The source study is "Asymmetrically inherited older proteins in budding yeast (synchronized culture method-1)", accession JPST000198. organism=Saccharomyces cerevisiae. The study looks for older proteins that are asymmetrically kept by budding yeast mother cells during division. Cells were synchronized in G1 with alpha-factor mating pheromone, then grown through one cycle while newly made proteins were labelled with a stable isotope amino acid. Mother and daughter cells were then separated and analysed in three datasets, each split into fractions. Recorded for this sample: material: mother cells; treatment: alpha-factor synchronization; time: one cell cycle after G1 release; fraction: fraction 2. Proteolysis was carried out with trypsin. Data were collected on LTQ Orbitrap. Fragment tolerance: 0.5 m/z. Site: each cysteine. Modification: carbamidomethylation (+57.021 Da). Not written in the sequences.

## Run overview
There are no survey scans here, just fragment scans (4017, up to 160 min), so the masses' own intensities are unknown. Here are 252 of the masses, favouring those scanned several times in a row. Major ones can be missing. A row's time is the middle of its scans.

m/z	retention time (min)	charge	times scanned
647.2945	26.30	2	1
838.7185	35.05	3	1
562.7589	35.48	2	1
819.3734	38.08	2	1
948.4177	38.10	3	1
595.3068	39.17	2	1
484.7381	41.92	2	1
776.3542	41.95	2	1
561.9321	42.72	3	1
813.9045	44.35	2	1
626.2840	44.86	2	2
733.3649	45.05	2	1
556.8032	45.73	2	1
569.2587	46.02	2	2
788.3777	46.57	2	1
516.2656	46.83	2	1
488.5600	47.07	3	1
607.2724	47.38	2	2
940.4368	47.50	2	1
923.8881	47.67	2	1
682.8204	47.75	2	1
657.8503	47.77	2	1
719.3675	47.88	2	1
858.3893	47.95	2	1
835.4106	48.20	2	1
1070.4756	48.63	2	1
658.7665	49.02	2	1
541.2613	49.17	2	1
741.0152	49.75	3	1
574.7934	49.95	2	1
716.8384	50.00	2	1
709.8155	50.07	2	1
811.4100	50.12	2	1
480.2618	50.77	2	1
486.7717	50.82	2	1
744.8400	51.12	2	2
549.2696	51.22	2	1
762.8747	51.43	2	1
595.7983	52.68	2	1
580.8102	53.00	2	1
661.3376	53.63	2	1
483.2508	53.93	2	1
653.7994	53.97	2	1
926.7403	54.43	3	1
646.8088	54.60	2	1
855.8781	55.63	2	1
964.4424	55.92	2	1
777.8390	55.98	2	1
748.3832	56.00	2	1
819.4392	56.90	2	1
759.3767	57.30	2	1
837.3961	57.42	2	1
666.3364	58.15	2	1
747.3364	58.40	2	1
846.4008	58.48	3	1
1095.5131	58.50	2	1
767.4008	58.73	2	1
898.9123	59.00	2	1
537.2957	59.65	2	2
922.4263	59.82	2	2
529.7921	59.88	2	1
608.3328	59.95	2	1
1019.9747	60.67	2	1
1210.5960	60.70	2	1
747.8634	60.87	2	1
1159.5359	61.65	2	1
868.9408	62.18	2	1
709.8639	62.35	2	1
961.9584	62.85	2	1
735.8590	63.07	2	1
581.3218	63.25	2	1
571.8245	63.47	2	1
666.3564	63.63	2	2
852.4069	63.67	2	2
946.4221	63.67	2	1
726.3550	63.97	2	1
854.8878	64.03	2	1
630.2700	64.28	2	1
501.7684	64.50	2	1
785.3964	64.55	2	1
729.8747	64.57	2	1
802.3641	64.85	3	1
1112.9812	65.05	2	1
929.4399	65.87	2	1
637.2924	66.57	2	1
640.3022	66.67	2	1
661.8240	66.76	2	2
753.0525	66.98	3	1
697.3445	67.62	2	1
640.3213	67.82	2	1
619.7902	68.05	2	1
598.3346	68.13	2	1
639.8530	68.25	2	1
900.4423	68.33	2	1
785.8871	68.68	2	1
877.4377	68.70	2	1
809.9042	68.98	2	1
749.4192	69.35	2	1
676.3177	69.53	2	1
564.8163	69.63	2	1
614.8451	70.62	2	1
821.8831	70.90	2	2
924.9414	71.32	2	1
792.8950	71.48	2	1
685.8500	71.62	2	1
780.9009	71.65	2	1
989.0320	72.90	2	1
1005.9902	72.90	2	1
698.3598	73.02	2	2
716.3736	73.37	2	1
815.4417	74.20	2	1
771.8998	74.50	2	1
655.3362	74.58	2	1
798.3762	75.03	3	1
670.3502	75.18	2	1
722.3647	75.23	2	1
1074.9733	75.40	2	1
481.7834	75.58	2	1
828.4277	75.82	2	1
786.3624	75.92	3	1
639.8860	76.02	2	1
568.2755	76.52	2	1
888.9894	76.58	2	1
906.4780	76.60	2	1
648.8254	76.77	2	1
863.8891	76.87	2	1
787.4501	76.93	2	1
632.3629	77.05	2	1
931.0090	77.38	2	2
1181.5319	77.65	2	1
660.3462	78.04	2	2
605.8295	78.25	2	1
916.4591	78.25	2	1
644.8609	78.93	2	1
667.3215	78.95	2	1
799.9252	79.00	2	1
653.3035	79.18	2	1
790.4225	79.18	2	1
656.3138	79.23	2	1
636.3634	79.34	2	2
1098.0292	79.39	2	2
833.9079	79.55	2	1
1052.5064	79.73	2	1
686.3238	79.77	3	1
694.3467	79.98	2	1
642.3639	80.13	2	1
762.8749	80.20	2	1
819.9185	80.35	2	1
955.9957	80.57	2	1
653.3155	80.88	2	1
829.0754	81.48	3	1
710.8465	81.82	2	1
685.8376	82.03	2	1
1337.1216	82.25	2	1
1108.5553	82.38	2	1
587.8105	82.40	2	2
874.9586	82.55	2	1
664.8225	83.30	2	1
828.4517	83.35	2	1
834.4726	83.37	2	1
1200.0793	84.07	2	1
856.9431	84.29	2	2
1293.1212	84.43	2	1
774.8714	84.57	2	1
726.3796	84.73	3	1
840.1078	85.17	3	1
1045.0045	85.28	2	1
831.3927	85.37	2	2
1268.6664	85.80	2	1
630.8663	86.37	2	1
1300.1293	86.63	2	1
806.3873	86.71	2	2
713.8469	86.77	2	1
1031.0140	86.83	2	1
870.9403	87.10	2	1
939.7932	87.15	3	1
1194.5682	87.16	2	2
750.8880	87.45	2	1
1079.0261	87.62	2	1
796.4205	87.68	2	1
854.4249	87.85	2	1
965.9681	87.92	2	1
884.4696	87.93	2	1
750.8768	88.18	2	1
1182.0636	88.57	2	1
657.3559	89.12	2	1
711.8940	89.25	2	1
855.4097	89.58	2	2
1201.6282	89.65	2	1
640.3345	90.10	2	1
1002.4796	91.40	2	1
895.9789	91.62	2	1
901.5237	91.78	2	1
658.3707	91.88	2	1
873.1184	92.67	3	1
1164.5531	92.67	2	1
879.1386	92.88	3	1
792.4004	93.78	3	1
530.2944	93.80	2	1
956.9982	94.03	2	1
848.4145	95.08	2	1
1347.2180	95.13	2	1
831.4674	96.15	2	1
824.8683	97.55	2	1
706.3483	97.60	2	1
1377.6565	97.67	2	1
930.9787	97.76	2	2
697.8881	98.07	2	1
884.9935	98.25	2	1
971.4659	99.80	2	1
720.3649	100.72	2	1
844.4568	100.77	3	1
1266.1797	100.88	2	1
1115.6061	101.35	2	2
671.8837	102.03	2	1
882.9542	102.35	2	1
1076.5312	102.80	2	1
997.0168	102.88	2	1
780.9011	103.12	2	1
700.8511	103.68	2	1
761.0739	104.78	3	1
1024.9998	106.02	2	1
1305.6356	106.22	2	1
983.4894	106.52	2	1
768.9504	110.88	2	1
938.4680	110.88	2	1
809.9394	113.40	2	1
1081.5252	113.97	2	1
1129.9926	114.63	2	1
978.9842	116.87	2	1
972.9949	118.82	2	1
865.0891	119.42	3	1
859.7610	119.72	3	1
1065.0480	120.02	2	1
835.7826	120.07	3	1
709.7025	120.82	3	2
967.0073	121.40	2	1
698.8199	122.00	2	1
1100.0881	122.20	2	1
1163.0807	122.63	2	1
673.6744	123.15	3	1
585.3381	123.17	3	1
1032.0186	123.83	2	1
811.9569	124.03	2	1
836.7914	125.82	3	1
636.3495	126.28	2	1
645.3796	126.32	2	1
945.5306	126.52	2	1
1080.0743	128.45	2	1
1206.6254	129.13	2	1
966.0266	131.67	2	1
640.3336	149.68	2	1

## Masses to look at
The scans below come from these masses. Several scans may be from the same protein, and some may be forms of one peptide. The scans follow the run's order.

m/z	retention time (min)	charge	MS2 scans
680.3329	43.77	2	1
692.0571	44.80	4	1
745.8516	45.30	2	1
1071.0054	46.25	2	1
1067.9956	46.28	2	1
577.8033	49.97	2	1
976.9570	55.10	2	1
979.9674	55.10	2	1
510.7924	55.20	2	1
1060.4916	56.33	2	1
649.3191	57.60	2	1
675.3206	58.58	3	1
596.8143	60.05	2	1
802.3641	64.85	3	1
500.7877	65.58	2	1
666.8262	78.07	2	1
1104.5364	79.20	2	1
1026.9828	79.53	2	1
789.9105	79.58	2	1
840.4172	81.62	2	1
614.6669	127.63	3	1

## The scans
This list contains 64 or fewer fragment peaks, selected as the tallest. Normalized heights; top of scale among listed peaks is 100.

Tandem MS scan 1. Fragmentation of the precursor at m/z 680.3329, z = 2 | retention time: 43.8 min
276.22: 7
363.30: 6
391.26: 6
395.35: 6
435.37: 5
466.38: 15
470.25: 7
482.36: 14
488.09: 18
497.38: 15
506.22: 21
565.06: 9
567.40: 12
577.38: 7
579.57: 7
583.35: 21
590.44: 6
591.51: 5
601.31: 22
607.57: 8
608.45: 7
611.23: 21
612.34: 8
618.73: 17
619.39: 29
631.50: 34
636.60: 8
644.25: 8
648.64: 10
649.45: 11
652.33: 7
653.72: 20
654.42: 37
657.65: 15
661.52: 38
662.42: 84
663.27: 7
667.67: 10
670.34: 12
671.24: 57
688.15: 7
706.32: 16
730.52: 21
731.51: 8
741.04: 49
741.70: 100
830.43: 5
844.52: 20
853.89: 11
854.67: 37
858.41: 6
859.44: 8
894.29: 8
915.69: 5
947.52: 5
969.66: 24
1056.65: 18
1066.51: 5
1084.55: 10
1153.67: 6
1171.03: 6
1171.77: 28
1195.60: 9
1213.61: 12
Suggested sequence: STDSDISSTALEK(+6.02)
P(correct): 99%
Assigned peaks:
| m/z | ion |
|---|---|
| 741.70 | y7 |
| 671.24 | precursor-18(2+) |
| 654.42 | y6 |
| 854.67 | y8 |
| 619.39 | b6 |
| 1171.77 | y11 |
| 969.66 | y9 |
| 601.31 | b6-18 |
| 506.22 | b5 |
| 1056.65 | y10 |
| 488.09 | b5-18 |
| 706.32 | b7 |
| 466.38 | y4 |
| 567.40 | y5 |
| 636.60 | y6-18 |
| 894.29 | b9 |
| 276.22 | a3 |
| 1153.67 | y11-18 |
| 395.35 | y3 |
| 363.30 | a4 |
| 391.26 | b4 |
| 947.52 | b10-18 |

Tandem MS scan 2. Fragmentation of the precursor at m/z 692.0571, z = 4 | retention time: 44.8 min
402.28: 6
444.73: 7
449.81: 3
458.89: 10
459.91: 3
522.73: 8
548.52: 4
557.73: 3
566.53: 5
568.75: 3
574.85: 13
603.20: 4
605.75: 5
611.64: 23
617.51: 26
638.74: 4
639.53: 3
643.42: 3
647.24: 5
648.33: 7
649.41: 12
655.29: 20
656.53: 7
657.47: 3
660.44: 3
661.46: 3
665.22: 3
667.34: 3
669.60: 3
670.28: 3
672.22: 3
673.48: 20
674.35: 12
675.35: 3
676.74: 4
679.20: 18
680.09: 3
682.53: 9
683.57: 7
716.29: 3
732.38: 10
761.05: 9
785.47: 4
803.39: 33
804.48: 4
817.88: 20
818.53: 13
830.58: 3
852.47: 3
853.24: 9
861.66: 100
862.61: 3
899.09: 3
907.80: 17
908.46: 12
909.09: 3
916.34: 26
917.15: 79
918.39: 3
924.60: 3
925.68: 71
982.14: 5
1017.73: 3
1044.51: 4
Suggested sequence: MKDDLEAIQSNNEEDDEKEQEQK
P(correct): 99%
Assigned peaks:
| m/z | ion |
|---|---|
| 861.66 | y14(2+) |
| 925.68 | y15(2+) |
| 803.39 | b7 |
| 617.51 | y15(3+) |
| 655.29 | y16(3+) |
| 817.88 | y13(2+) |
| 574.85 | y14(3+) or y9(2+) |
| 732.38 | b6 |
| 458.89 | b8(2+) |
| 761.05 | y12(2+) |
| 982.14 | y16(2+) |
| 603.20 | b5 |
| 1044.51 | b9 |
| 804.48 | b7 13C |
| 661.46 | y5 |

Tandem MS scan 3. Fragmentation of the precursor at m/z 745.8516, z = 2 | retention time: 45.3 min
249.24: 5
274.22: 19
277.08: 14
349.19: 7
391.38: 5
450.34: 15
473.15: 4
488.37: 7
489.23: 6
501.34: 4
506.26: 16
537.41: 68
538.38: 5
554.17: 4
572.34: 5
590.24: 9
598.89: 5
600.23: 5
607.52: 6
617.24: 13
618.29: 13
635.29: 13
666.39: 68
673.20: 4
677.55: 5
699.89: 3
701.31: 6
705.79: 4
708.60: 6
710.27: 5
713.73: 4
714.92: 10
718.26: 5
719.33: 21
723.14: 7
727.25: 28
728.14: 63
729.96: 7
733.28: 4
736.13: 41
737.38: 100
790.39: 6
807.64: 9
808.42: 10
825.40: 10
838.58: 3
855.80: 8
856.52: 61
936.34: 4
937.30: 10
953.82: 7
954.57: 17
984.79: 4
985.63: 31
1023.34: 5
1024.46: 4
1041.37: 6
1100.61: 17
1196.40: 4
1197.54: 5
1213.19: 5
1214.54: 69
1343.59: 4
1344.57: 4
Suggested sequence: FENDELAESTTTK(+6.02)
P(correct): 75%
Assigned peaks:
| m/z | ion |
|---|---|
| 1214.54 | y11 |
| 856.52 | y8 |
| 985.63 | y9 |
| 1100.61 | y10 |
| 506.26 | b4 |
| 277.08 | b2 |
| 635.29 | b5 |
| 617.24 | b5-18 |
| 488.37 | b4-18 |
| 1197.54 | y11-17 |
| 249.24 | a2 |
| 1344.57 | y12 13C |
| 1343.59 | y12 |
| 838.58 | y8-18 |

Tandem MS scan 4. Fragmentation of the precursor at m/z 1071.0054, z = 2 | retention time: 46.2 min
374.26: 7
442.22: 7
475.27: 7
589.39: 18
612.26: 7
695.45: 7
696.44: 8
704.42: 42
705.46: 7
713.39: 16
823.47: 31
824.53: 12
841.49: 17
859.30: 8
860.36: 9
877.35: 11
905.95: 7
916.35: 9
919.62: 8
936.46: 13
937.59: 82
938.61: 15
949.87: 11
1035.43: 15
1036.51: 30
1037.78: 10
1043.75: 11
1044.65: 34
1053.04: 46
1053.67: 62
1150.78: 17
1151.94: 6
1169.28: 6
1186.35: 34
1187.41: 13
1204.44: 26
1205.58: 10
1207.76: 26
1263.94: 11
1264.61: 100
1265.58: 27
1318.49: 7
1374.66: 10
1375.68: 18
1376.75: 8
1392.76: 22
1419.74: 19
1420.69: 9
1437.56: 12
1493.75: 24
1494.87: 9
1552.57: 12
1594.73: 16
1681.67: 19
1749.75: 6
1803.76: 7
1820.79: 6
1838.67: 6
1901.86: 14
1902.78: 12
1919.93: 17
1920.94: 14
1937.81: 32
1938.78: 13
Suggested sequence: ENSESTTQGGNVNLDNTAVGK(+6.02)
P(correct): 99%
Assigned peaks:
| m/z | ion |
|---|---|
| 1264.61 | y13 |
| 937.59 | y9 |
| 1186.35 | b12-18 |
| 823.47 | y8 |
| 1036.51 | y10 |
| 1265.58 | y13 13C |
| 1207.76 | y12 |
| 1204.44 | b12 |
| 1493.75 | y15 |
| 1392.76 | y14 |
| 1681.67 | y17 |
| 1375.68 | y14-17 |
| 841.49 | y17(2+) |
| 1150.78 | y11 |
| 1594.73 | y16 |
| 938.61 | y9 13C |
| 1187.41 | b12-18 13C |
| 824.53 | y8 13C |
| 877.35 | b8 |
| 949.87 | y19(2+) |
| 1374.66 | y14-18 |
| 1205.58 | b12 13C |
| 860.36 | b8-17 |
| 1494.87 | y15 13C |
| 916.35 | b9-18 |
| 859.30 | b8-18 |
| 919.62 | y9-18 |
| 1376.75 | y14-17 13C |
| 905.95 | y18(2+) |
| 442.22 | b4-18 |
| 1318.49 | b13 |
| 1151.94 | y11 13C |

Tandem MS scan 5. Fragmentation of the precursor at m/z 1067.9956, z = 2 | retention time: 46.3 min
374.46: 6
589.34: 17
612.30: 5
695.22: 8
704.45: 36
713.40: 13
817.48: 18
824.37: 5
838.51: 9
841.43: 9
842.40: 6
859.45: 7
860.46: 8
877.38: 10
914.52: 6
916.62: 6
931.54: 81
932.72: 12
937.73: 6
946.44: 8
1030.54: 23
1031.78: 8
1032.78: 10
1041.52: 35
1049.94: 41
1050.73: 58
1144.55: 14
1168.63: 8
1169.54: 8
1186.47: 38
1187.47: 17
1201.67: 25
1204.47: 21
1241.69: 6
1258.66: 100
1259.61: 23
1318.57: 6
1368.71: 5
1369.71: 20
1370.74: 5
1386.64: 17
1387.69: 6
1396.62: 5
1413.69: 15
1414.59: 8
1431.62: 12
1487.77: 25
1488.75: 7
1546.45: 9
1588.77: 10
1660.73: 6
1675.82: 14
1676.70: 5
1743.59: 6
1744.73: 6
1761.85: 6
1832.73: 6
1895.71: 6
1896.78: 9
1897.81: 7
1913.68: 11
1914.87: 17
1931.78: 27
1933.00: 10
Relative to scan 4, the neutral mass is about 6.02 Da lighter. Recurring here: that scan's b8, b12 and b13. Shifted by that mass: scan 4's y8 to 817.48, y9 to 931.54, y10 to 1030.54, y11 to 1144.55, y12 to 1201.67.
Suggested sequence: ENSESTTQGGNVNLDNTAVGK
P(correct): 99%
Assigned peaks:
| m/z | ion |
|---|---|
| 1258.66 | y13 |
| 931.54 | y9 |
| 1186.47 | b12-18 |
| 704.45 | y7 |
| 1931.78 | b19 |
| 1487.77 | y15 |
| 1201.67 | y12 |
| 1030.54 | y10 |
| 1259.61 | y13 13C |
| 1204.47 | b12 |
| 1369.71 | y14-17 |
| 817.48 | y8 |
| 1386.64 | y14 |
| 589.34 | y6 |
| 1914.87 | b19-17 |
| 1413.69 | b14-18 |
| 1675.82 | y17 |
| 1144.55 | y11 |
| 932.72 | y9 13C |
| 1431.62 | b14 |
| 877.38 | b8 |
| 1588.77 | y16 |
| 838.51 | y17(2+) |
| 860.46 | b8-17 |
| 946.44 | y19(2+) |
| 1488.75 | y15 13C |
| 859.45 | b8-18 |
| 1832.73 | b18 |
| 1387.69 | y14 13C |
| 1241.69 | y13-17 |
| 1660.73 | b16 |
| 1743.59 | b17-18 |
| 1318.57 | b13 |
| 1761.85 | b17 |
| 914.52 | y9-17 |
| 1676.70 | y17 13C |
| 1368.71 | y14-18 |
| 1370.74 | y14-17 13C |

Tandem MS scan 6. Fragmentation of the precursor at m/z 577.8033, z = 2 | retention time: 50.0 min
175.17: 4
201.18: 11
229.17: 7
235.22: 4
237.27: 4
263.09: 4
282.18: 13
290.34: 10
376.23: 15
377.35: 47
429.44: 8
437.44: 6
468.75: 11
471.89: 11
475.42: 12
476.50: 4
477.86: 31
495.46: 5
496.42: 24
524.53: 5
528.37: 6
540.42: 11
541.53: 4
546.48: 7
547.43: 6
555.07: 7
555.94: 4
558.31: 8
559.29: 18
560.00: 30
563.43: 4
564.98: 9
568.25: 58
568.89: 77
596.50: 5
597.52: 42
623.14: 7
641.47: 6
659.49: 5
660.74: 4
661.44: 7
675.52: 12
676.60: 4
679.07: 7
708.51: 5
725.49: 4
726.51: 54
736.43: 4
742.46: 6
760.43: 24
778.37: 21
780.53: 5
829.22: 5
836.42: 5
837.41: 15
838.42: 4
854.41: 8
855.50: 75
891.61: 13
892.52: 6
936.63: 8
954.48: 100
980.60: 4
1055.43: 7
Suggested sequence: VTVEETLSDR(+6.02)
P(correct): 99%
Assigned peaks:
| m/z | ion |
|---|---|
| 954.48 | y8 |
| 568.89 | precursor-18(2+) |
| 855.50 | y7 |
| 726.51 | y6 |
| 597.52 | y5 |
| 477.86 | y8(2+) |
| 496.42 | y4 |
| 837.41 | y7-18 |
| 282.18 | b3-18 |
| 201.18 | b2 |
| 540.42 | b5-18 |
| 290.34 | y5-18(2+) |
| 429.44 | b4 |
| 558.31 | b5 |
| 936.63 | y8-18 |
| 641.47 | b6-18 |
| 528.37 | y9(2+) |
| 659.49 | b6 |
| 708.51 | y6-18 |
| 541.53 | b5-18 13C |

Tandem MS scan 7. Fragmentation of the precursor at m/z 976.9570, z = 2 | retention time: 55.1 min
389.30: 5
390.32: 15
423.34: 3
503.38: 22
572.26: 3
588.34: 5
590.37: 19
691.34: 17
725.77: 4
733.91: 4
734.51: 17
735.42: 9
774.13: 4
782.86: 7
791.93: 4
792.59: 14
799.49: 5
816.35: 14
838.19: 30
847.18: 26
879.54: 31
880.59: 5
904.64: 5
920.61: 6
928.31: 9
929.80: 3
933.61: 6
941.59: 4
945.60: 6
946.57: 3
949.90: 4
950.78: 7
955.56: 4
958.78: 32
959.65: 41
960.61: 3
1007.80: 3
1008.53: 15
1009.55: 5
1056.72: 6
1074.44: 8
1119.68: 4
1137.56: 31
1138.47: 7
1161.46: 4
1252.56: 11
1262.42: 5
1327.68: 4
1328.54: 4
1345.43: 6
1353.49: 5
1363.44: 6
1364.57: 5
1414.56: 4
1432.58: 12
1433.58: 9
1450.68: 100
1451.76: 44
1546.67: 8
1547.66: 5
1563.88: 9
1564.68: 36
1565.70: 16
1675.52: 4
Suggested sequence: IFQNPTDEESTTSLNEK
P(correct): 99%
Assigned peaks:
| m/z | ion |
|---|---|
| 1450.68 | y13 |
| 1451.76 | y13 13C |
| 1564.68 | y14 |
| 1137.56 | y10 |
| 879.54 | y8 |
| 838.19 | y15-18(2+) |
| 847.18 | y15(2+) |
| 503.38 | y4 or b4 |
| 590.37 | y5 |
| 691.34 | y6 |
| 1565.70 | y14 13C |
| 1008.53 | y9 |
| 390.32 | y3 |
| 816.35 | b7 |
| 792.59 | y7 |
| 1432.58 | b13-18 or y13-18 |
| 1252.56 | y11 |
| 928.31 | b8-17 |
| 1563.88 | b14 |
| 1546.67 | b14-17 or y14-18 |
| 1074.44 | b9 |
| 782.86 | y14(2+) |
| 1138.47 | y10 13C |
| 945.60 | b8 |
| 920.61 | y16(2+) |
| 1363.44 | b12 |
| 389.30 | b3 |
| 1353.49 | y12 |
| 1262.42 | b11 |
| 1009.55 | y9 13C |
| 799.49 | b7-17 |
| 880.59 | y8 13C |
| 1364.57 | b12 13C |
| 1119.68 | y10-18 |
| 1161.46 | b10 |
| 946.57 | b8 13C |

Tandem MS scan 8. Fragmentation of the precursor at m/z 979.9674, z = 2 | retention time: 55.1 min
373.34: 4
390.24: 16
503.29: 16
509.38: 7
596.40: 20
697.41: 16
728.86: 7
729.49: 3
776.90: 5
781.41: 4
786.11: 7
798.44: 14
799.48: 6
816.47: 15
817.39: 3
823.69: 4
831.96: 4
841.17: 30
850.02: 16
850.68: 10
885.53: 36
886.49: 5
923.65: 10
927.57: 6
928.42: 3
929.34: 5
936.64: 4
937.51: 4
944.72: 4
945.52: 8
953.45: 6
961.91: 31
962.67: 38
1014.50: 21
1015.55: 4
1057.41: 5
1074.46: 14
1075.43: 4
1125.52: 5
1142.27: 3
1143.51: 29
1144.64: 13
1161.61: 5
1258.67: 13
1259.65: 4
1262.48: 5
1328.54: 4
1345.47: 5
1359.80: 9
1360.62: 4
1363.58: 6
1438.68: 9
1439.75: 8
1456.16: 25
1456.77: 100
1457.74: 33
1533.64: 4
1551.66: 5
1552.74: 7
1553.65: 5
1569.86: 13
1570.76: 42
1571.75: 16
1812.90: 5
Relative to scan 7, the neutral mass is about 6.02 Da heavier. The peaks in common include scan 7's b7, b8, b9, b10, b11 and b12. Shifted by that mass: scan 7's y5 to 596.40, y6 to 697.41, y8 to 885.53, y9 to 1014.50, y11 to 1258.67.
Suggested sequence: IFQNPTDEESTTSLNEK(+6.02)
P(correct): 99%
Assigned peaks:
| m/z | ion |
|---|---|
| 1456.77 | y13 |
| 1570.76 | y14 |
| 885.53 | y8 |
| 1457.74 | y13 13C |
| 841.17 | y15-18(2+) |
| 1143.51 | y10 or b10-18 |
| 1014.50 | y9 |
| 596.40 | y5 |
| 697.41 | y6 |
| 1571.75 | y14 13C |
| 850.02 | y15(2+) |
| 503.29 | b4 |
| 816.47 | b7 |
| 798.44 | y7 or b7-18 |
| 1074.46 | b9 |
| 1258.67 | y11 |
| 923.65 | y16(2+) |
| 1438.68 | y13-18 |
| 1359.80 | y12 |
| 945.52 | b8 |
| 786.11 | y14(2+) |
| 728.86 | y13(2+) |
| 1552.74 | y14-18 |
| 509.38 | y4 |
| 1363.58 | b12 |
| 927.57 | b8-18 |
| 886.49 | y8 13C |
| 1262.48 | b11 |
| 776.90 | y14-18(2+) |
| 1125.52 | y10-18 |
| 1161.61 | b10 |
| 1057.41 | b9-17 |
| 1259.65 | y11 13C |
| 1015.55 | y9 13C |
| 1360.62 | y12 13C |
| 1075.43 | b9 13C |
| 781.41 | y7-17 |
| 817.39 | b7 13C |

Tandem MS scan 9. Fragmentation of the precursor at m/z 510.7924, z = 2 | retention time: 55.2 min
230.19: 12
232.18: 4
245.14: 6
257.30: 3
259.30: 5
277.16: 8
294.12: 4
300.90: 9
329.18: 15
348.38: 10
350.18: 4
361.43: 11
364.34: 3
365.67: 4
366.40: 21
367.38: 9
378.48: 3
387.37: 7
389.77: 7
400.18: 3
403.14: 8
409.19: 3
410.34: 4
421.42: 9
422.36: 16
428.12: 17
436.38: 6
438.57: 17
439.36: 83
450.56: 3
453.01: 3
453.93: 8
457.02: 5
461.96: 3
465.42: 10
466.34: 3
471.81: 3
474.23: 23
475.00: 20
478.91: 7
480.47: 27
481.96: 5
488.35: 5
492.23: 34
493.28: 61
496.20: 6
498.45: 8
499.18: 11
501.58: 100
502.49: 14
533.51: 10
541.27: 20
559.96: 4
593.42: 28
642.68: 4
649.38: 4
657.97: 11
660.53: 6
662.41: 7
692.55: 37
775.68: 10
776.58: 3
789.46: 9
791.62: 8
Suggested sequence: DNVVILEGR(+6.02)
P(correct): 99%
Assigned peaks:
| m/z | ion |
|---|---|
| 501.58 | precursor-18(2+) |
| 692.55 | y6 |
| 593.42 | y5 |
| 480.47 | y4 |
| 541.27 | b5 |
| 428.12 | b4 |
| 329.18 | b3 |
| 230.19 | b2 |
| 791.62 | y7 |
| 410.34 | b4-18 |
| 350.18 | y3-17 |

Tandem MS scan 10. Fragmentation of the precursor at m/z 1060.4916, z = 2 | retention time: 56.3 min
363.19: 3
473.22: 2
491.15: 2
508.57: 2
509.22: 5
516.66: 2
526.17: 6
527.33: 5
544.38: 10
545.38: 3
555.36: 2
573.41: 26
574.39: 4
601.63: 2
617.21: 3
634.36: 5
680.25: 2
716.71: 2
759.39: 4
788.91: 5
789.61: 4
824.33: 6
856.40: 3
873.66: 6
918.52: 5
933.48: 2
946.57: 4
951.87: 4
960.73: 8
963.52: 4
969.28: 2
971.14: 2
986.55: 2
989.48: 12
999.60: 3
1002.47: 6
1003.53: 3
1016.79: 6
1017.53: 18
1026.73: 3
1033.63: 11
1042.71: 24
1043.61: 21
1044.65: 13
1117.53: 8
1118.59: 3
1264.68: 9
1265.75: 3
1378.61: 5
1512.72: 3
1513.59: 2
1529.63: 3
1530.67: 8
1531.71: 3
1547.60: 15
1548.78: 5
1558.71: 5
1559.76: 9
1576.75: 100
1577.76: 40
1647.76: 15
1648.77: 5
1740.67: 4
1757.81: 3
Suggested sequence: VTSNAAPTNFDENGEPLSEK
P(correct): 99%
Assigned peaks:
| m/z | ion |
|---|---|
| 1576.75 | y14 |
| 1577.76 | y14 13C |
| 573.41 | y5 |
| 1547.60 | b15 |
| 1647.76 | y15 |
| 544.38 | b6 |
| 1559.76 | y14-17 |
| 1264.68 | y11 |
| 960.73 | y18(2+) |
| 1117.53 | y10 |
| 1530.67 | b15-17 |
| 1002.47 | y9 |
| 824.33 | y15(2+) |
| 1378.61 | y12 |
| 1548.78 | b15 13C |
| 1558.71 | y14-18 |
| 788.91 | y14(2+) |
| 1648.77 | y15 13C |
| 574.39 | y5 13C |
| 759.39 | y7 |
| 1529.63 | b15-18 |
| 1003.53 | b10 |
| 1757.81 | b17 |
| 1265.75 | y11 13C |
| 363.19 | y3 |
| 1531.71 | b15-17 13C |
| 1118.59 | b11 |
| 545.38 | b6 13C |
| 555.36 | y5-18 |
| 986.55 | b10-17 |
| 473.22 | b5 |

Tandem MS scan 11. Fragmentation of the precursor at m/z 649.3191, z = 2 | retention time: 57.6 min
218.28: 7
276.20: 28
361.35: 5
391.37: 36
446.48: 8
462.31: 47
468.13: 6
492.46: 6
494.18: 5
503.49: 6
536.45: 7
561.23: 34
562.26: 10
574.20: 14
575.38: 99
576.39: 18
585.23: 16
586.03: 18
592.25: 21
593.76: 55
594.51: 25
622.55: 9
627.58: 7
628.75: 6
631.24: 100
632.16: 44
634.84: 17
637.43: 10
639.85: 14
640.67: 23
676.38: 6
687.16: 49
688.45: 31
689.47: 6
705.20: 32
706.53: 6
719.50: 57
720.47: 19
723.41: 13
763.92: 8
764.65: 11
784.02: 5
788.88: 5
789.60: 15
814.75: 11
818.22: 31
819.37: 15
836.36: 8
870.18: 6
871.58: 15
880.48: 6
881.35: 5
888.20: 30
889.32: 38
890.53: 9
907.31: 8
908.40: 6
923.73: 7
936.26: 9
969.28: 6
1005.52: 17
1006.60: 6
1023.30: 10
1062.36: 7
Suggested sequence: EYSETILADTR
P(correct): 99%
Assigned peaks:
| m/z | ion |
|---|---|
| 575.38 | y5 |
| 462.31 | y4 |
| 391.37 | y3 |
| 688.45 | y6 |
| 276.20 | y2 |
| 640.67 | precursor-18(2+) |
| 592.25 | b5-18 |
| 576.39 | y5 13C |
| 1005.52 | y9 |
| 789.60 | y7 |
| 723.41 | b6 |
| 836.36 | b7 |
| 1006.60 | y9 13C |
| 689.47 | y6 13C |
| 503.49 | y9(2+) |

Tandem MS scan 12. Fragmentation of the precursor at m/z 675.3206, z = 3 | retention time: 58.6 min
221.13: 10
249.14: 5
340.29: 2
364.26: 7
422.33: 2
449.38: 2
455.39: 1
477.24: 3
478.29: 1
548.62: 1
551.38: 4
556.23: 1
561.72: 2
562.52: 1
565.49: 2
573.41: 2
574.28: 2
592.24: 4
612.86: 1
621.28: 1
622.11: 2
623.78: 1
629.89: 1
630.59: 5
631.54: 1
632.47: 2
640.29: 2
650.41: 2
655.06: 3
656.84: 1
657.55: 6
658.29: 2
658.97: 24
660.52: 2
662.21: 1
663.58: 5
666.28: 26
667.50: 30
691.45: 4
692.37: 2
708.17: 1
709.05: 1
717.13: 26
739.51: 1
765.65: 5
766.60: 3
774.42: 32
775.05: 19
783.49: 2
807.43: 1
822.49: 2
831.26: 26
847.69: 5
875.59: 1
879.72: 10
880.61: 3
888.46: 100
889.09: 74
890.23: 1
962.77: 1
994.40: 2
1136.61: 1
Suggested sequence: TFDIDVPNKDNVDETSSK
P(correct): 99%
Assigned peaks:
| m/z | ion |
|---|---|
| 888.46 | y16(2+) |
| 774.42 | y14(2+) |
| 667.50 | y12(2+) |
| 666.28 | y6 |
| 831.26 | y15(2+) |
| 717.13 | y13(2+) |
| 221.13 | a2 |
| 879.72 | y8 or y16-18(2+) |
| 364.26 | b3 |
| 249.14 | b2 |
| 630.59 | b11(2+) |
| 691.45 | b6 |
| 592.24 | b5 |
| 551.38 | y5 |
| 477.24 | b4 |
| 574.28 | b5-18 |
| 692.37 | b6 13C |
| 478.29 | b4 13C |

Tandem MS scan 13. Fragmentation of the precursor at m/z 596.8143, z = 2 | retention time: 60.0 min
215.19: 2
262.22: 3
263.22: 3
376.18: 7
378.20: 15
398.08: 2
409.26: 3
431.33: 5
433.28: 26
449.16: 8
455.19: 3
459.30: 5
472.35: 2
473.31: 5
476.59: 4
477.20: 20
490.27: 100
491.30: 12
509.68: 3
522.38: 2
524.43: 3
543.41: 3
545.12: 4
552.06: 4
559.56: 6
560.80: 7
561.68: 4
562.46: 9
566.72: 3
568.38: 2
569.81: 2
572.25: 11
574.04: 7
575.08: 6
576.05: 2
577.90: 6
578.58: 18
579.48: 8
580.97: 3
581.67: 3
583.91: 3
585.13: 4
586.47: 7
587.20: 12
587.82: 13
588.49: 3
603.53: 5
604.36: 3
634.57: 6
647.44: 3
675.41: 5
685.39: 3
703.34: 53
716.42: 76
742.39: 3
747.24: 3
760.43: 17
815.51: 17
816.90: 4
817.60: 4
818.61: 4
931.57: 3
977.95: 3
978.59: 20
Suggested sequence: VDYVIIGGNDK
P(correct): 99%
Assigned peaks:
| m/z | ion |
|---|---|
| 490.27 | y5 |
| 716.42 | y7 |
| 703.34 | b6 |
| 433.28 | y4 |
| 477.20 | b4 |
| 978.59 | y9 |
| 760.43 | b7 |
| 815.51 | y8 |
| 378.20 | b3 |
| 587.82 | precursor-18(2+) |
| 491.30 | y5 13C |
| 572.25 | b5-18 |
| 449.16 | a4 |
| 376.18 | y3 |
| 473.31 | y5-17 |
| 675.41 | a6 |
| 459.30 | b4-18 |
| 817.60 | b8 |
| 931.57 | b9 |
| 742.39 | b7-18 |
| 685.39 | b6-18 |
| 262.22 | y2 |
| 215.19 | b2 |

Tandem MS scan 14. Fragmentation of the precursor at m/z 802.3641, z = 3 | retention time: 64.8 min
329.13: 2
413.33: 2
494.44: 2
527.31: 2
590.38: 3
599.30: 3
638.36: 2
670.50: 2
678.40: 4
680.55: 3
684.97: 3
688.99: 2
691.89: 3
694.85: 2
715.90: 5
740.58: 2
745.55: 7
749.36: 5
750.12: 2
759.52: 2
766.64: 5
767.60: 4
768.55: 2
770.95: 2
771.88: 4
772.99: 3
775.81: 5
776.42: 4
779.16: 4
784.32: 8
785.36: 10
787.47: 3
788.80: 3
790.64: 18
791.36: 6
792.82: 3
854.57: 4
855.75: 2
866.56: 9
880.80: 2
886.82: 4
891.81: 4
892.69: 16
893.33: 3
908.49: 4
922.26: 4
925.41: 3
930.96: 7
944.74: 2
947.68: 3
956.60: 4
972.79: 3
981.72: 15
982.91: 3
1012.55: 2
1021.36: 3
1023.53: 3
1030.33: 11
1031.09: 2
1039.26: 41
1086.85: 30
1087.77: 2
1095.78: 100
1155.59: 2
Suggested sequence: SQLDTEIETHNNDTEALESMK
P(correct): 99%
Assigned peaks:
| m/z | ion |
|---|---|
| 1095.78 | y19(2+) |
| 1039.26 | y18(2+) |
| 1086.85 | y19-18(2+) or y19-17(2+) |
| 981.72 | y17(2+) |
| 1030.33 | y18-18(2+) or y18-17(2+) |
| 866.56 | y15(2+) |
| 930.96 | y16(2+) |
| 745.55 | y13(2+) |
| 749.36 | b13(2+) |
| 908.49 | y8 |
| 678.40 | y6 |
| 956.60 | b17(2+) |
| 1023.53 | y9 |
| 691.89 | b12(2+) |
| 787.47 | b7 |
| 329.13 | b3 |
| 694.85 | y12(2+) |

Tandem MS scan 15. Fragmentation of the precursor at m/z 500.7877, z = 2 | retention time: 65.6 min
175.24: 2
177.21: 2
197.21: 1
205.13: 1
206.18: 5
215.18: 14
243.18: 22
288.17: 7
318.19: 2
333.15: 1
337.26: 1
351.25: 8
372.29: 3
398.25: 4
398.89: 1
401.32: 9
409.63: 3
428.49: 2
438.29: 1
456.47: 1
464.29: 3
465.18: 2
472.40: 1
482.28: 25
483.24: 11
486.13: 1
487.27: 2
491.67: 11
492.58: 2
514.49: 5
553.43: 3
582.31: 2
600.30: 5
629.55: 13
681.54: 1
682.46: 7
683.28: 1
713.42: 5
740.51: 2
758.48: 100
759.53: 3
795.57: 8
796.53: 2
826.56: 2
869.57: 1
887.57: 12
Suggested sequence: IEEDLLLR
P(correct): 99%
Assigned peaks:
| m/z | ion |
|---|---|
| 758.48 | y6 |
| 243.18 | b2 |
| 215.18 | a2 |
| 629.55 | y5 |
| 887.57 | y7 |
| 491.67 | precursor-18(2+) |
| 401.32 | y3 |
| 288.17 | y2 |
| 514.49 | y4 |
| 713.42 | b6 |
| 600.30 | b5 |
| 759.53 | y6 13C |
| 372.29 | b3 |
| 487.27 | b4 |
| 826.56 | b7 |
| 175.24 | y1 |

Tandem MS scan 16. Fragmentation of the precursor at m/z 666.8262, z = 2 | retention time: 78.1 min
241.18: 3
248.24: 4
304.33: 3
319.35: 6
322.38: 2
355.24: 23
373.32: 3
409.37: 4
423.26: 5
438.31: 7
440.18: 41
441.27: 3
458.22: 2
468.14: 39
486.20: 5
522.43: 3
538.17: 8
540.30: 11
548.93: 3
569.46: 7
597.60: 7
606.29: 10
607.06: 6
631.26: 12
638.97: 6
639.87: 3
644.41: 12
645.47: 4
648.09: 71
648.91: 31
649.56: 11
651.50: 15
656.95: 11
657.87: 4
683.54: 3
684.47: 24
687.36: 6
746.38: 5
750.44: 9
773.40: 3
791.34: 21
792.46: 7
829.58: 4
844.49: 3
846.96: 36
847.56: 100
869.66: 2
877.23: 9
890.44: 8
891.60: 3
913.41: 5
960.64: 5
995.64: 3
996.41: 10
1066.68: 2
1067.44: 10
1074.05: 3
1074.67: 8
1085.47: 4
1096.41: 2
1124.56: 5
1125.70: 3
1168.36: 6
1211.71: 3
Suggested sequence: EENIYDMLATK(+6.02)
P(correct): 99%
Assigned peaks:
| m/z | ion |
|---|---|
| 847.56 | y7 |
| 468.14 | b4-18 |
| 684.47 | y6 |
| 355.24 | b3-18 |
| 631.26 | b5-18 |
| 649.56 | b5 |
| 877.23 | b7-18 |
| 1074.67 | y9 |
| 438.31 | y4 |
| 569.46 | y5 |
| 486.20 | b4 |
| 746.38 | b6-18 |
| 960.64 | y8 |
| 829.58 | y7-18 |
| 241.18 | b2-18 |
| 373.32 | b3 |
| 458.22 | a4 |

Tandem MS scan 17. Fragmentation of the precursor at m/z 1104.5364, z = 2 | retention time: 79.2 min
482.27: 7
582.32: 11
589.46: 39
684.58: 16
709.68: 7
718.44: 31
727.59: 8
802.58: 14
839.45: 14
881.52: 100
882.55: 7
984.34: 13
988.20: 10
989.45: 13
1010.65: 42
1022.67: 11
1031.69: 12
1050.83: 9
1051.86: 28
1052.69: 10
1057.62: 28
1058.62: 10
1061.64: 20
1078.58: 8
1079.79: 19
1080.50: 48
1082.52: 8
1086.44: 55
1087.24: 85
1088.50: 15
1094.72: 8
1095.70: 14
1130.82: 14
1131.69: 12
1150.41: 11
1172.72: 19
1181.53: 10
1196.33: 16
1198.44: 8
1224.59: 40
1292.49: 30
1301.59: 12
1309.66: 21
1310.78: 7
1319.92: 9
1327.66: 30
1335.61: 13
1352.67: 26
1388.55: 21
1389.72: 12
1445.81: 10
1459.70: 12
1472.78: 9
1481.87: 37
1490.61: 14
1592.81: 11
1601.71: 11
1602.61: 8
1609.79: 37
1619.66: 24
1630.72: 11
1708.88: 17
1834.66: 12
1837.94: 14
Suggested sequence: QLEEVQEQLTEYESQNLK
P(correct): 99%
Assigned peaks:
| m/z | ion |
|---|---|
| 881.52 | y7 |
| 1010.65 | y8 |
| 1224.59 | y10 |
| 589.46 | y5 |
| 1481.87 | y12 |
| 1609.79 | y13 |
| 718.44 | y6 |
| 1327.66 | b11 |
| 1352.67 | y11 |
| 1619.66 | b13 |
| 1309.66 | b11-18 |
| 1708.88 | y14 |
| 839.45 | b7-17 |
| 1490.61 | b12 |
| 1837.94 | y15 |
| 1095.70 | precursor-18(2+) |
| 984.34 | y16(2+) or b8 |
| 1601.71 | b13-18 |
| 582.32 | b5-17 |
| 1592.81 | y13-17 |
| 1181.53 | b10-17 |
| 1472.78 | b12-18 |
| 1198.44 | b10 |
| 1602.61 | b13-18 13C |
| 482.27 | b4-18 |
| 882.55 | y7 13C |

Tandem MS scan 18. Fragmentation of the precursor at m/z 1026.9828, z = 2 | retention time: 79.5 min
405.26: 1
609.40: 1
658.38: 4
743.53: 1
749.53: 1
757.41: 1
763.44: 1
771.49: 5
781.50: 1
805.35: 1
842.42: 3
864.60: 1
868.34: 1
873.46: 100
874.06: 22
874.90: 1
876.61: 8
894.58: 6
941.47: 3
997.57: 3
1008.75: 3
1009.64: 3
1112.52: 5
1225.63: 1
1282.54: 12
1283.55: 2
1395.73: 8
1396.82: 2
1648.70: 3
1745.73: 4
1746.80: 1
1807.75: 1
Suggested sequence: CFPPGVIGIDEGSDEAYVK
P(correct): 99%
Assigned peaks:
| m/z | ion |
|---|---|
| 873.46 | y17(2+) |
| 1282.54 | y12 |
| 1395.73 | y13 |
| 1112.52 | y10 |
| 771.49 | b7 |
| 1745.73 | y17 |
| 658.38 | b6 |
| 941.47 | b9 |
| 1648.70 | y16 |
| 997.57 | y9 |
| 1396.82 | y13 13C |
| 1283.55 | y12 13C |
| 1746.80 | y17 13C |
| 868.34 | y8 |
| 405.26 | b3 |
| 1807.75 | b17 |
| 609.40 | y5 |

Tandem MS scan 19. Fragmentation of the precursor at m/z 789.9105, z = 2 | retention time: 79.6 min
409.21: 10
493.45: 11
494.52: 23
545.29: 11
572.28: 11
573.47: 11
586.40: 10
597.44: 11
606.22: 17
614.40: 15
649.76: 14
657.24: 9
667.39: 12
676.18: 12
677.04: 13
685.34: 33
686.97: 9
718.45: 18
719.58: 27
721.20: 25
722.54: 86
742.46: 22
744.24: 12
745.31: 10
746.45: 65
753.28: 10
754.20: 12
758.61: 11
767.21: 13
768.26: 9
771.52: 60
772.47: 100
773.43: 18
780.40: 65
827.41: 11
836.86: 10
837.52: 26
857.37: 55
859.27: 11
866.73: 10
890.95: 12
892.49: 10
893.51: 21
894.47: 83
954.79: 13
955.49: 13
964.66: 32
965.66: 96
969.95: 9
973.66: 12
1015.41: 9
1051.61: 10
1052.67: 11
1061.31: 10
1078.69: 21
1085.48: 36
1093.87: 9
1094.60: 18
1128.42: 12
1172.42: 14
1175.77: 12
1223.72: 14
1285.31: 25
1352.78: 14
Suggested sequence: IIEEEAGDPMSILR(+6.02)
P(correct): 99%
Assigned peaks:
| m/z | ion |
|---|---|
| 965.66 | y9 |
| 722.54 | y6 |
| 894.47 | y8 |
| 857.37 | b8 |
| 1085.48 | b10 |
| 685.34 | b6 |
| 837.52 | y7 |
| 494.52 | y4 |
| 742.46 | b7 |
| 1094.60 | y10 |
| 614.40 | b5 |
| 1352.78 | y12 |
| 1172.42 | b11 |
| 1223.72 | y11 |
| 677.04 | y12(2+) |
| 667.39 | b6-18 |
| 586.40 | a5 |

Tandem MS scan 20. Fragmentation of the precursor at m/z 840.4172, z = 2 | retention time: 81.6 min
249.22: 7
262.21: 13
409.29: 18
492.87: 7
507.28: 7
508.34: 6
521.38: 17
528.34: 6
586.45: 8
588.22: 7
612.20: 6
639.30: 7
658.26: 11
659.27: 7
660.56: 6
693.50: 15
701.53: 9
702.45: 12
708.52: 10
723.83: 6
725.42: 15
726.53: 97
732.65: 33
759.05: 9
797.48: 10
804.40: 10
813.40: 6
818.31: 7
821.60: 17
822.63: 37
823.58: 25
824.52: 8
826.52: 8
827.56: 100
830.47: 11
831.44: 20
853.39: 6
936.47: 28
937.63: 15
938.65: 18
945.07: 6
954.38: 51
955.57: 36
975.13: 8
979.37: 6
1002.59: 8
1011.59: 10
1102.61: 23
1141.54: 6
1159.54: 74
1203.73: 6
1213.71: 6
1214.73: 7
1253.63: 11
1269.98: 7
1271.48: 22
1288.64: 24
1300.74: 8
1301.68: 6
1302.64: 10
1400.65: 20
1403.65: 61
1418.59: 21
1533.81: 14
Suggested sequence: YIDEGFQTPTLFDK(+6.02)
P(correct): 99%
Assigned peaks:
| m/z | ion |
|---|---|
| 827.56 | y7 |
| 726.53 | y6 |
| 1159.54 | y10 |
| 1403.65 | y12 |
| 954.38 | b8 |
| 955.57 | y8 |
| 936.47 | b8-18 |
| 1288.64 | y11 |
| 1102.61 | y9 |
| 831.44 | precursor-18(2+) |
| 938.65 | y8-17 |
| 521.38 | b4 |
| 693.50 | y12-18(2+) |
| 725.42 | b6 |
| 937.63 | b8-18 13C |
| 702.45 | y12(2+) |
| 708.52 | y6-18 |
| 759.05 | y13(2+) |
| 249.22 | a2 |
| 1141.54 | y10-18 |
| 528.34 | y4 |
| 853.39 | b7 |

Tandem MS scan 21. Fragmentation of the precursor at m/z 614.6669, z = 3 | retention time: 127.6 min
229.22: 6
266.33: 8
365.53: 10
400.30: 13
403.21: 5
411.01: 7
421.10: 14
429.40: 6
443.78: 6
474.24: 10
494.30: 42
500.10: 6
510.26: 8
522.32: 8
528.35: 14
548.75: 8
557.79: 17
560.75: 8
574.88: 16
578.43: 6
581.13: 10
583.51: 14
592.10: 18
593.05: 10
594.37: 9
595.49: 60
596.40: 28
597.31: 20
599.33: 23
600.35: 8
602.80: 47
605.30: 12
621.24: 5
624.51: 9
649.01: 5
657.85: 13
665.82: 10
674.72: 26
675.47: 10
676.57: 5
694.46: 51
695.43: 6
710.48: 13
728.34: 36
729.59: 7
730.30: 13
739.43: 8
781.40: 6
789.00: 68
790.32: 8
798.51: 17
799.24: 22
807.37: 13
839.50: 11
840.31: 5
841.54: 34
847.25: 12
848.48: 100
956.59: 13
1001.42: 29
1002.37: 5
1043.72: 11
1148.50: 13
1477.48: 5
Suggested sequence: VESIVAEASDFVTEVLK(+6.02)
P(correct): 99%
Assigned peaks:
| m/z | ion |
|---|---|
| 789.00 | b15(2+) |
| 595.49 | y5 |
| 694.46 | y6 |
| 494.30 | y4 |
| 728.34 | b7 |
| 841.54 | y7 |
| 1001.42 | b10 |
| 596.40 | y5 13C |
| 674.72 | b13(2+) |
| 599.33 | b6 |
| 798.51 | y15-18(2+) |
| 557.79 | y10(2+) |
| 574.88 | b11(2+) |
| 528.35 | b5 |
| 807.37 | y15(2+) |
| 1148.50 | b11 |
| 657.85 | y12(2+) |
| 956.59 | y8 |
| 400.30 | b8(2+) |
| 730.30 | b14-18(2+) |
| 665.82 | b13-18(2+) |
| 624.51 | b12(2+) |
| 522.32 | y9(2+) |
| 600.35 | b6 13C |
| 548.75 | y10-18(2+) |
| 739.43 | b14(2+) |
| 266.33 | y2 |
| 510.26 | b5-18 |
| 229.22 | b2 |
| 695.43 | y6 13C |
| 429.40 | b4 |
| 443.78 | b9(2+) |
| 781.40 | b8-18 |
| 1002.37 | b10 13C |
| 649.01 | y12-18(2+) |

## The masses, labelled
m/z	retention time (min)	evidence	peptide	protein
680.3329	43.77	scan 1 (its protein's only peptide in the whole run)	STDSDISSTALEK(+6.02)	UBP14 (rests on one peptide)
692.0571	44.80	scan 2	MKDDLEAIQSNNEEDDEKEQEQK	UBP1
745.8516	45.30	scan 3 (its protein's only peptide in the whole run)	FENDELAESTTTK(+6.02) (uncertain)	LRP1, if the peptide is right (rests on one peptide)
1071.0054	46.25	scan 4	ENSESTTQGGNVNLDNTAVGK(+6.02)	RPT5
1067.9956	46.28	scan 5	ENSESTTQGGNVNLDNTAVGK	RPT5
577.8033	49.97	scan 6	VTVEETLSDR(+6.02)	TCB3
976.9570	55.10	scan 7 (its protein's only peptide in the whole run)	IFQNPTDEESTTSLNEK	AIM21 (rests on one peptide)
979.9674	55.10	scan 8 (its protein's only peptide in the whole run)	IFQNPTDEESTTSLNEK(+6.02)	AIM21 (rests on one peptide)
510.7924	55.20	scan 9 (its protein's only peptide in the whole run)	DNVVILEGR(+6.02)	RMT2 (rests on one peptide)
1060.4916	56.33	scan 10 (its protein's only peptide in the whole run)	VTSNAAPTNFDENGEPLSEK	YTA7 (rests on one peptide)
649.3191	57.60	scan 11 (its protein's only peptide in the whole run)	EYSETILADTR	SAP190 (rests on one peptide)
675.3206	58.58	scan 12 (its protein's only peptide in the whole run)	TFDIDVPNKDNVDETSSK	YFR016C (rests on one peptide)
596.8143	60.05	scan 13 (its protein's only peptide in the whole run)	VDYVIIGGNDK	POL3 (rests on one peptide)
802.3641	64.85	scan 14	SQLDTEIETHNNDTEALESMK	RUD3
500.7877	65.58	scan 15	IEEDLLLR	CUB1
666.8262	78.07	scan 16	EENIYDMLATK(+6.02)	CCT8
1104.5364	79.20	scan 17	QLEEVQEQLTEYESQNLK	RUD3
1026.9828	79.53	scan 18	CFPPGVIGIDEGSDEAYVK	RPC40
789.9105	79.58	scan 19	IIEEEAGDPMSILR(+6.02)	PIH1
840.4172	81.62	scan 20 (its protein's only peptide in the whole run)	YIDEGFQTPTLFDK(+6.02)	UTP22 (rests on one peptide)
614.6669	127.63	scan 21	VESIVAEASDFVTEVLK(+6.02)	SCP160

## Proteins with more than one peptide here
- Scans 14 and 17: 2 peptides of GRIP domain-containing protein RUD3 (RUD3, Q12234). These scans cover residues 161-178 and 329-349 of its 484 residues.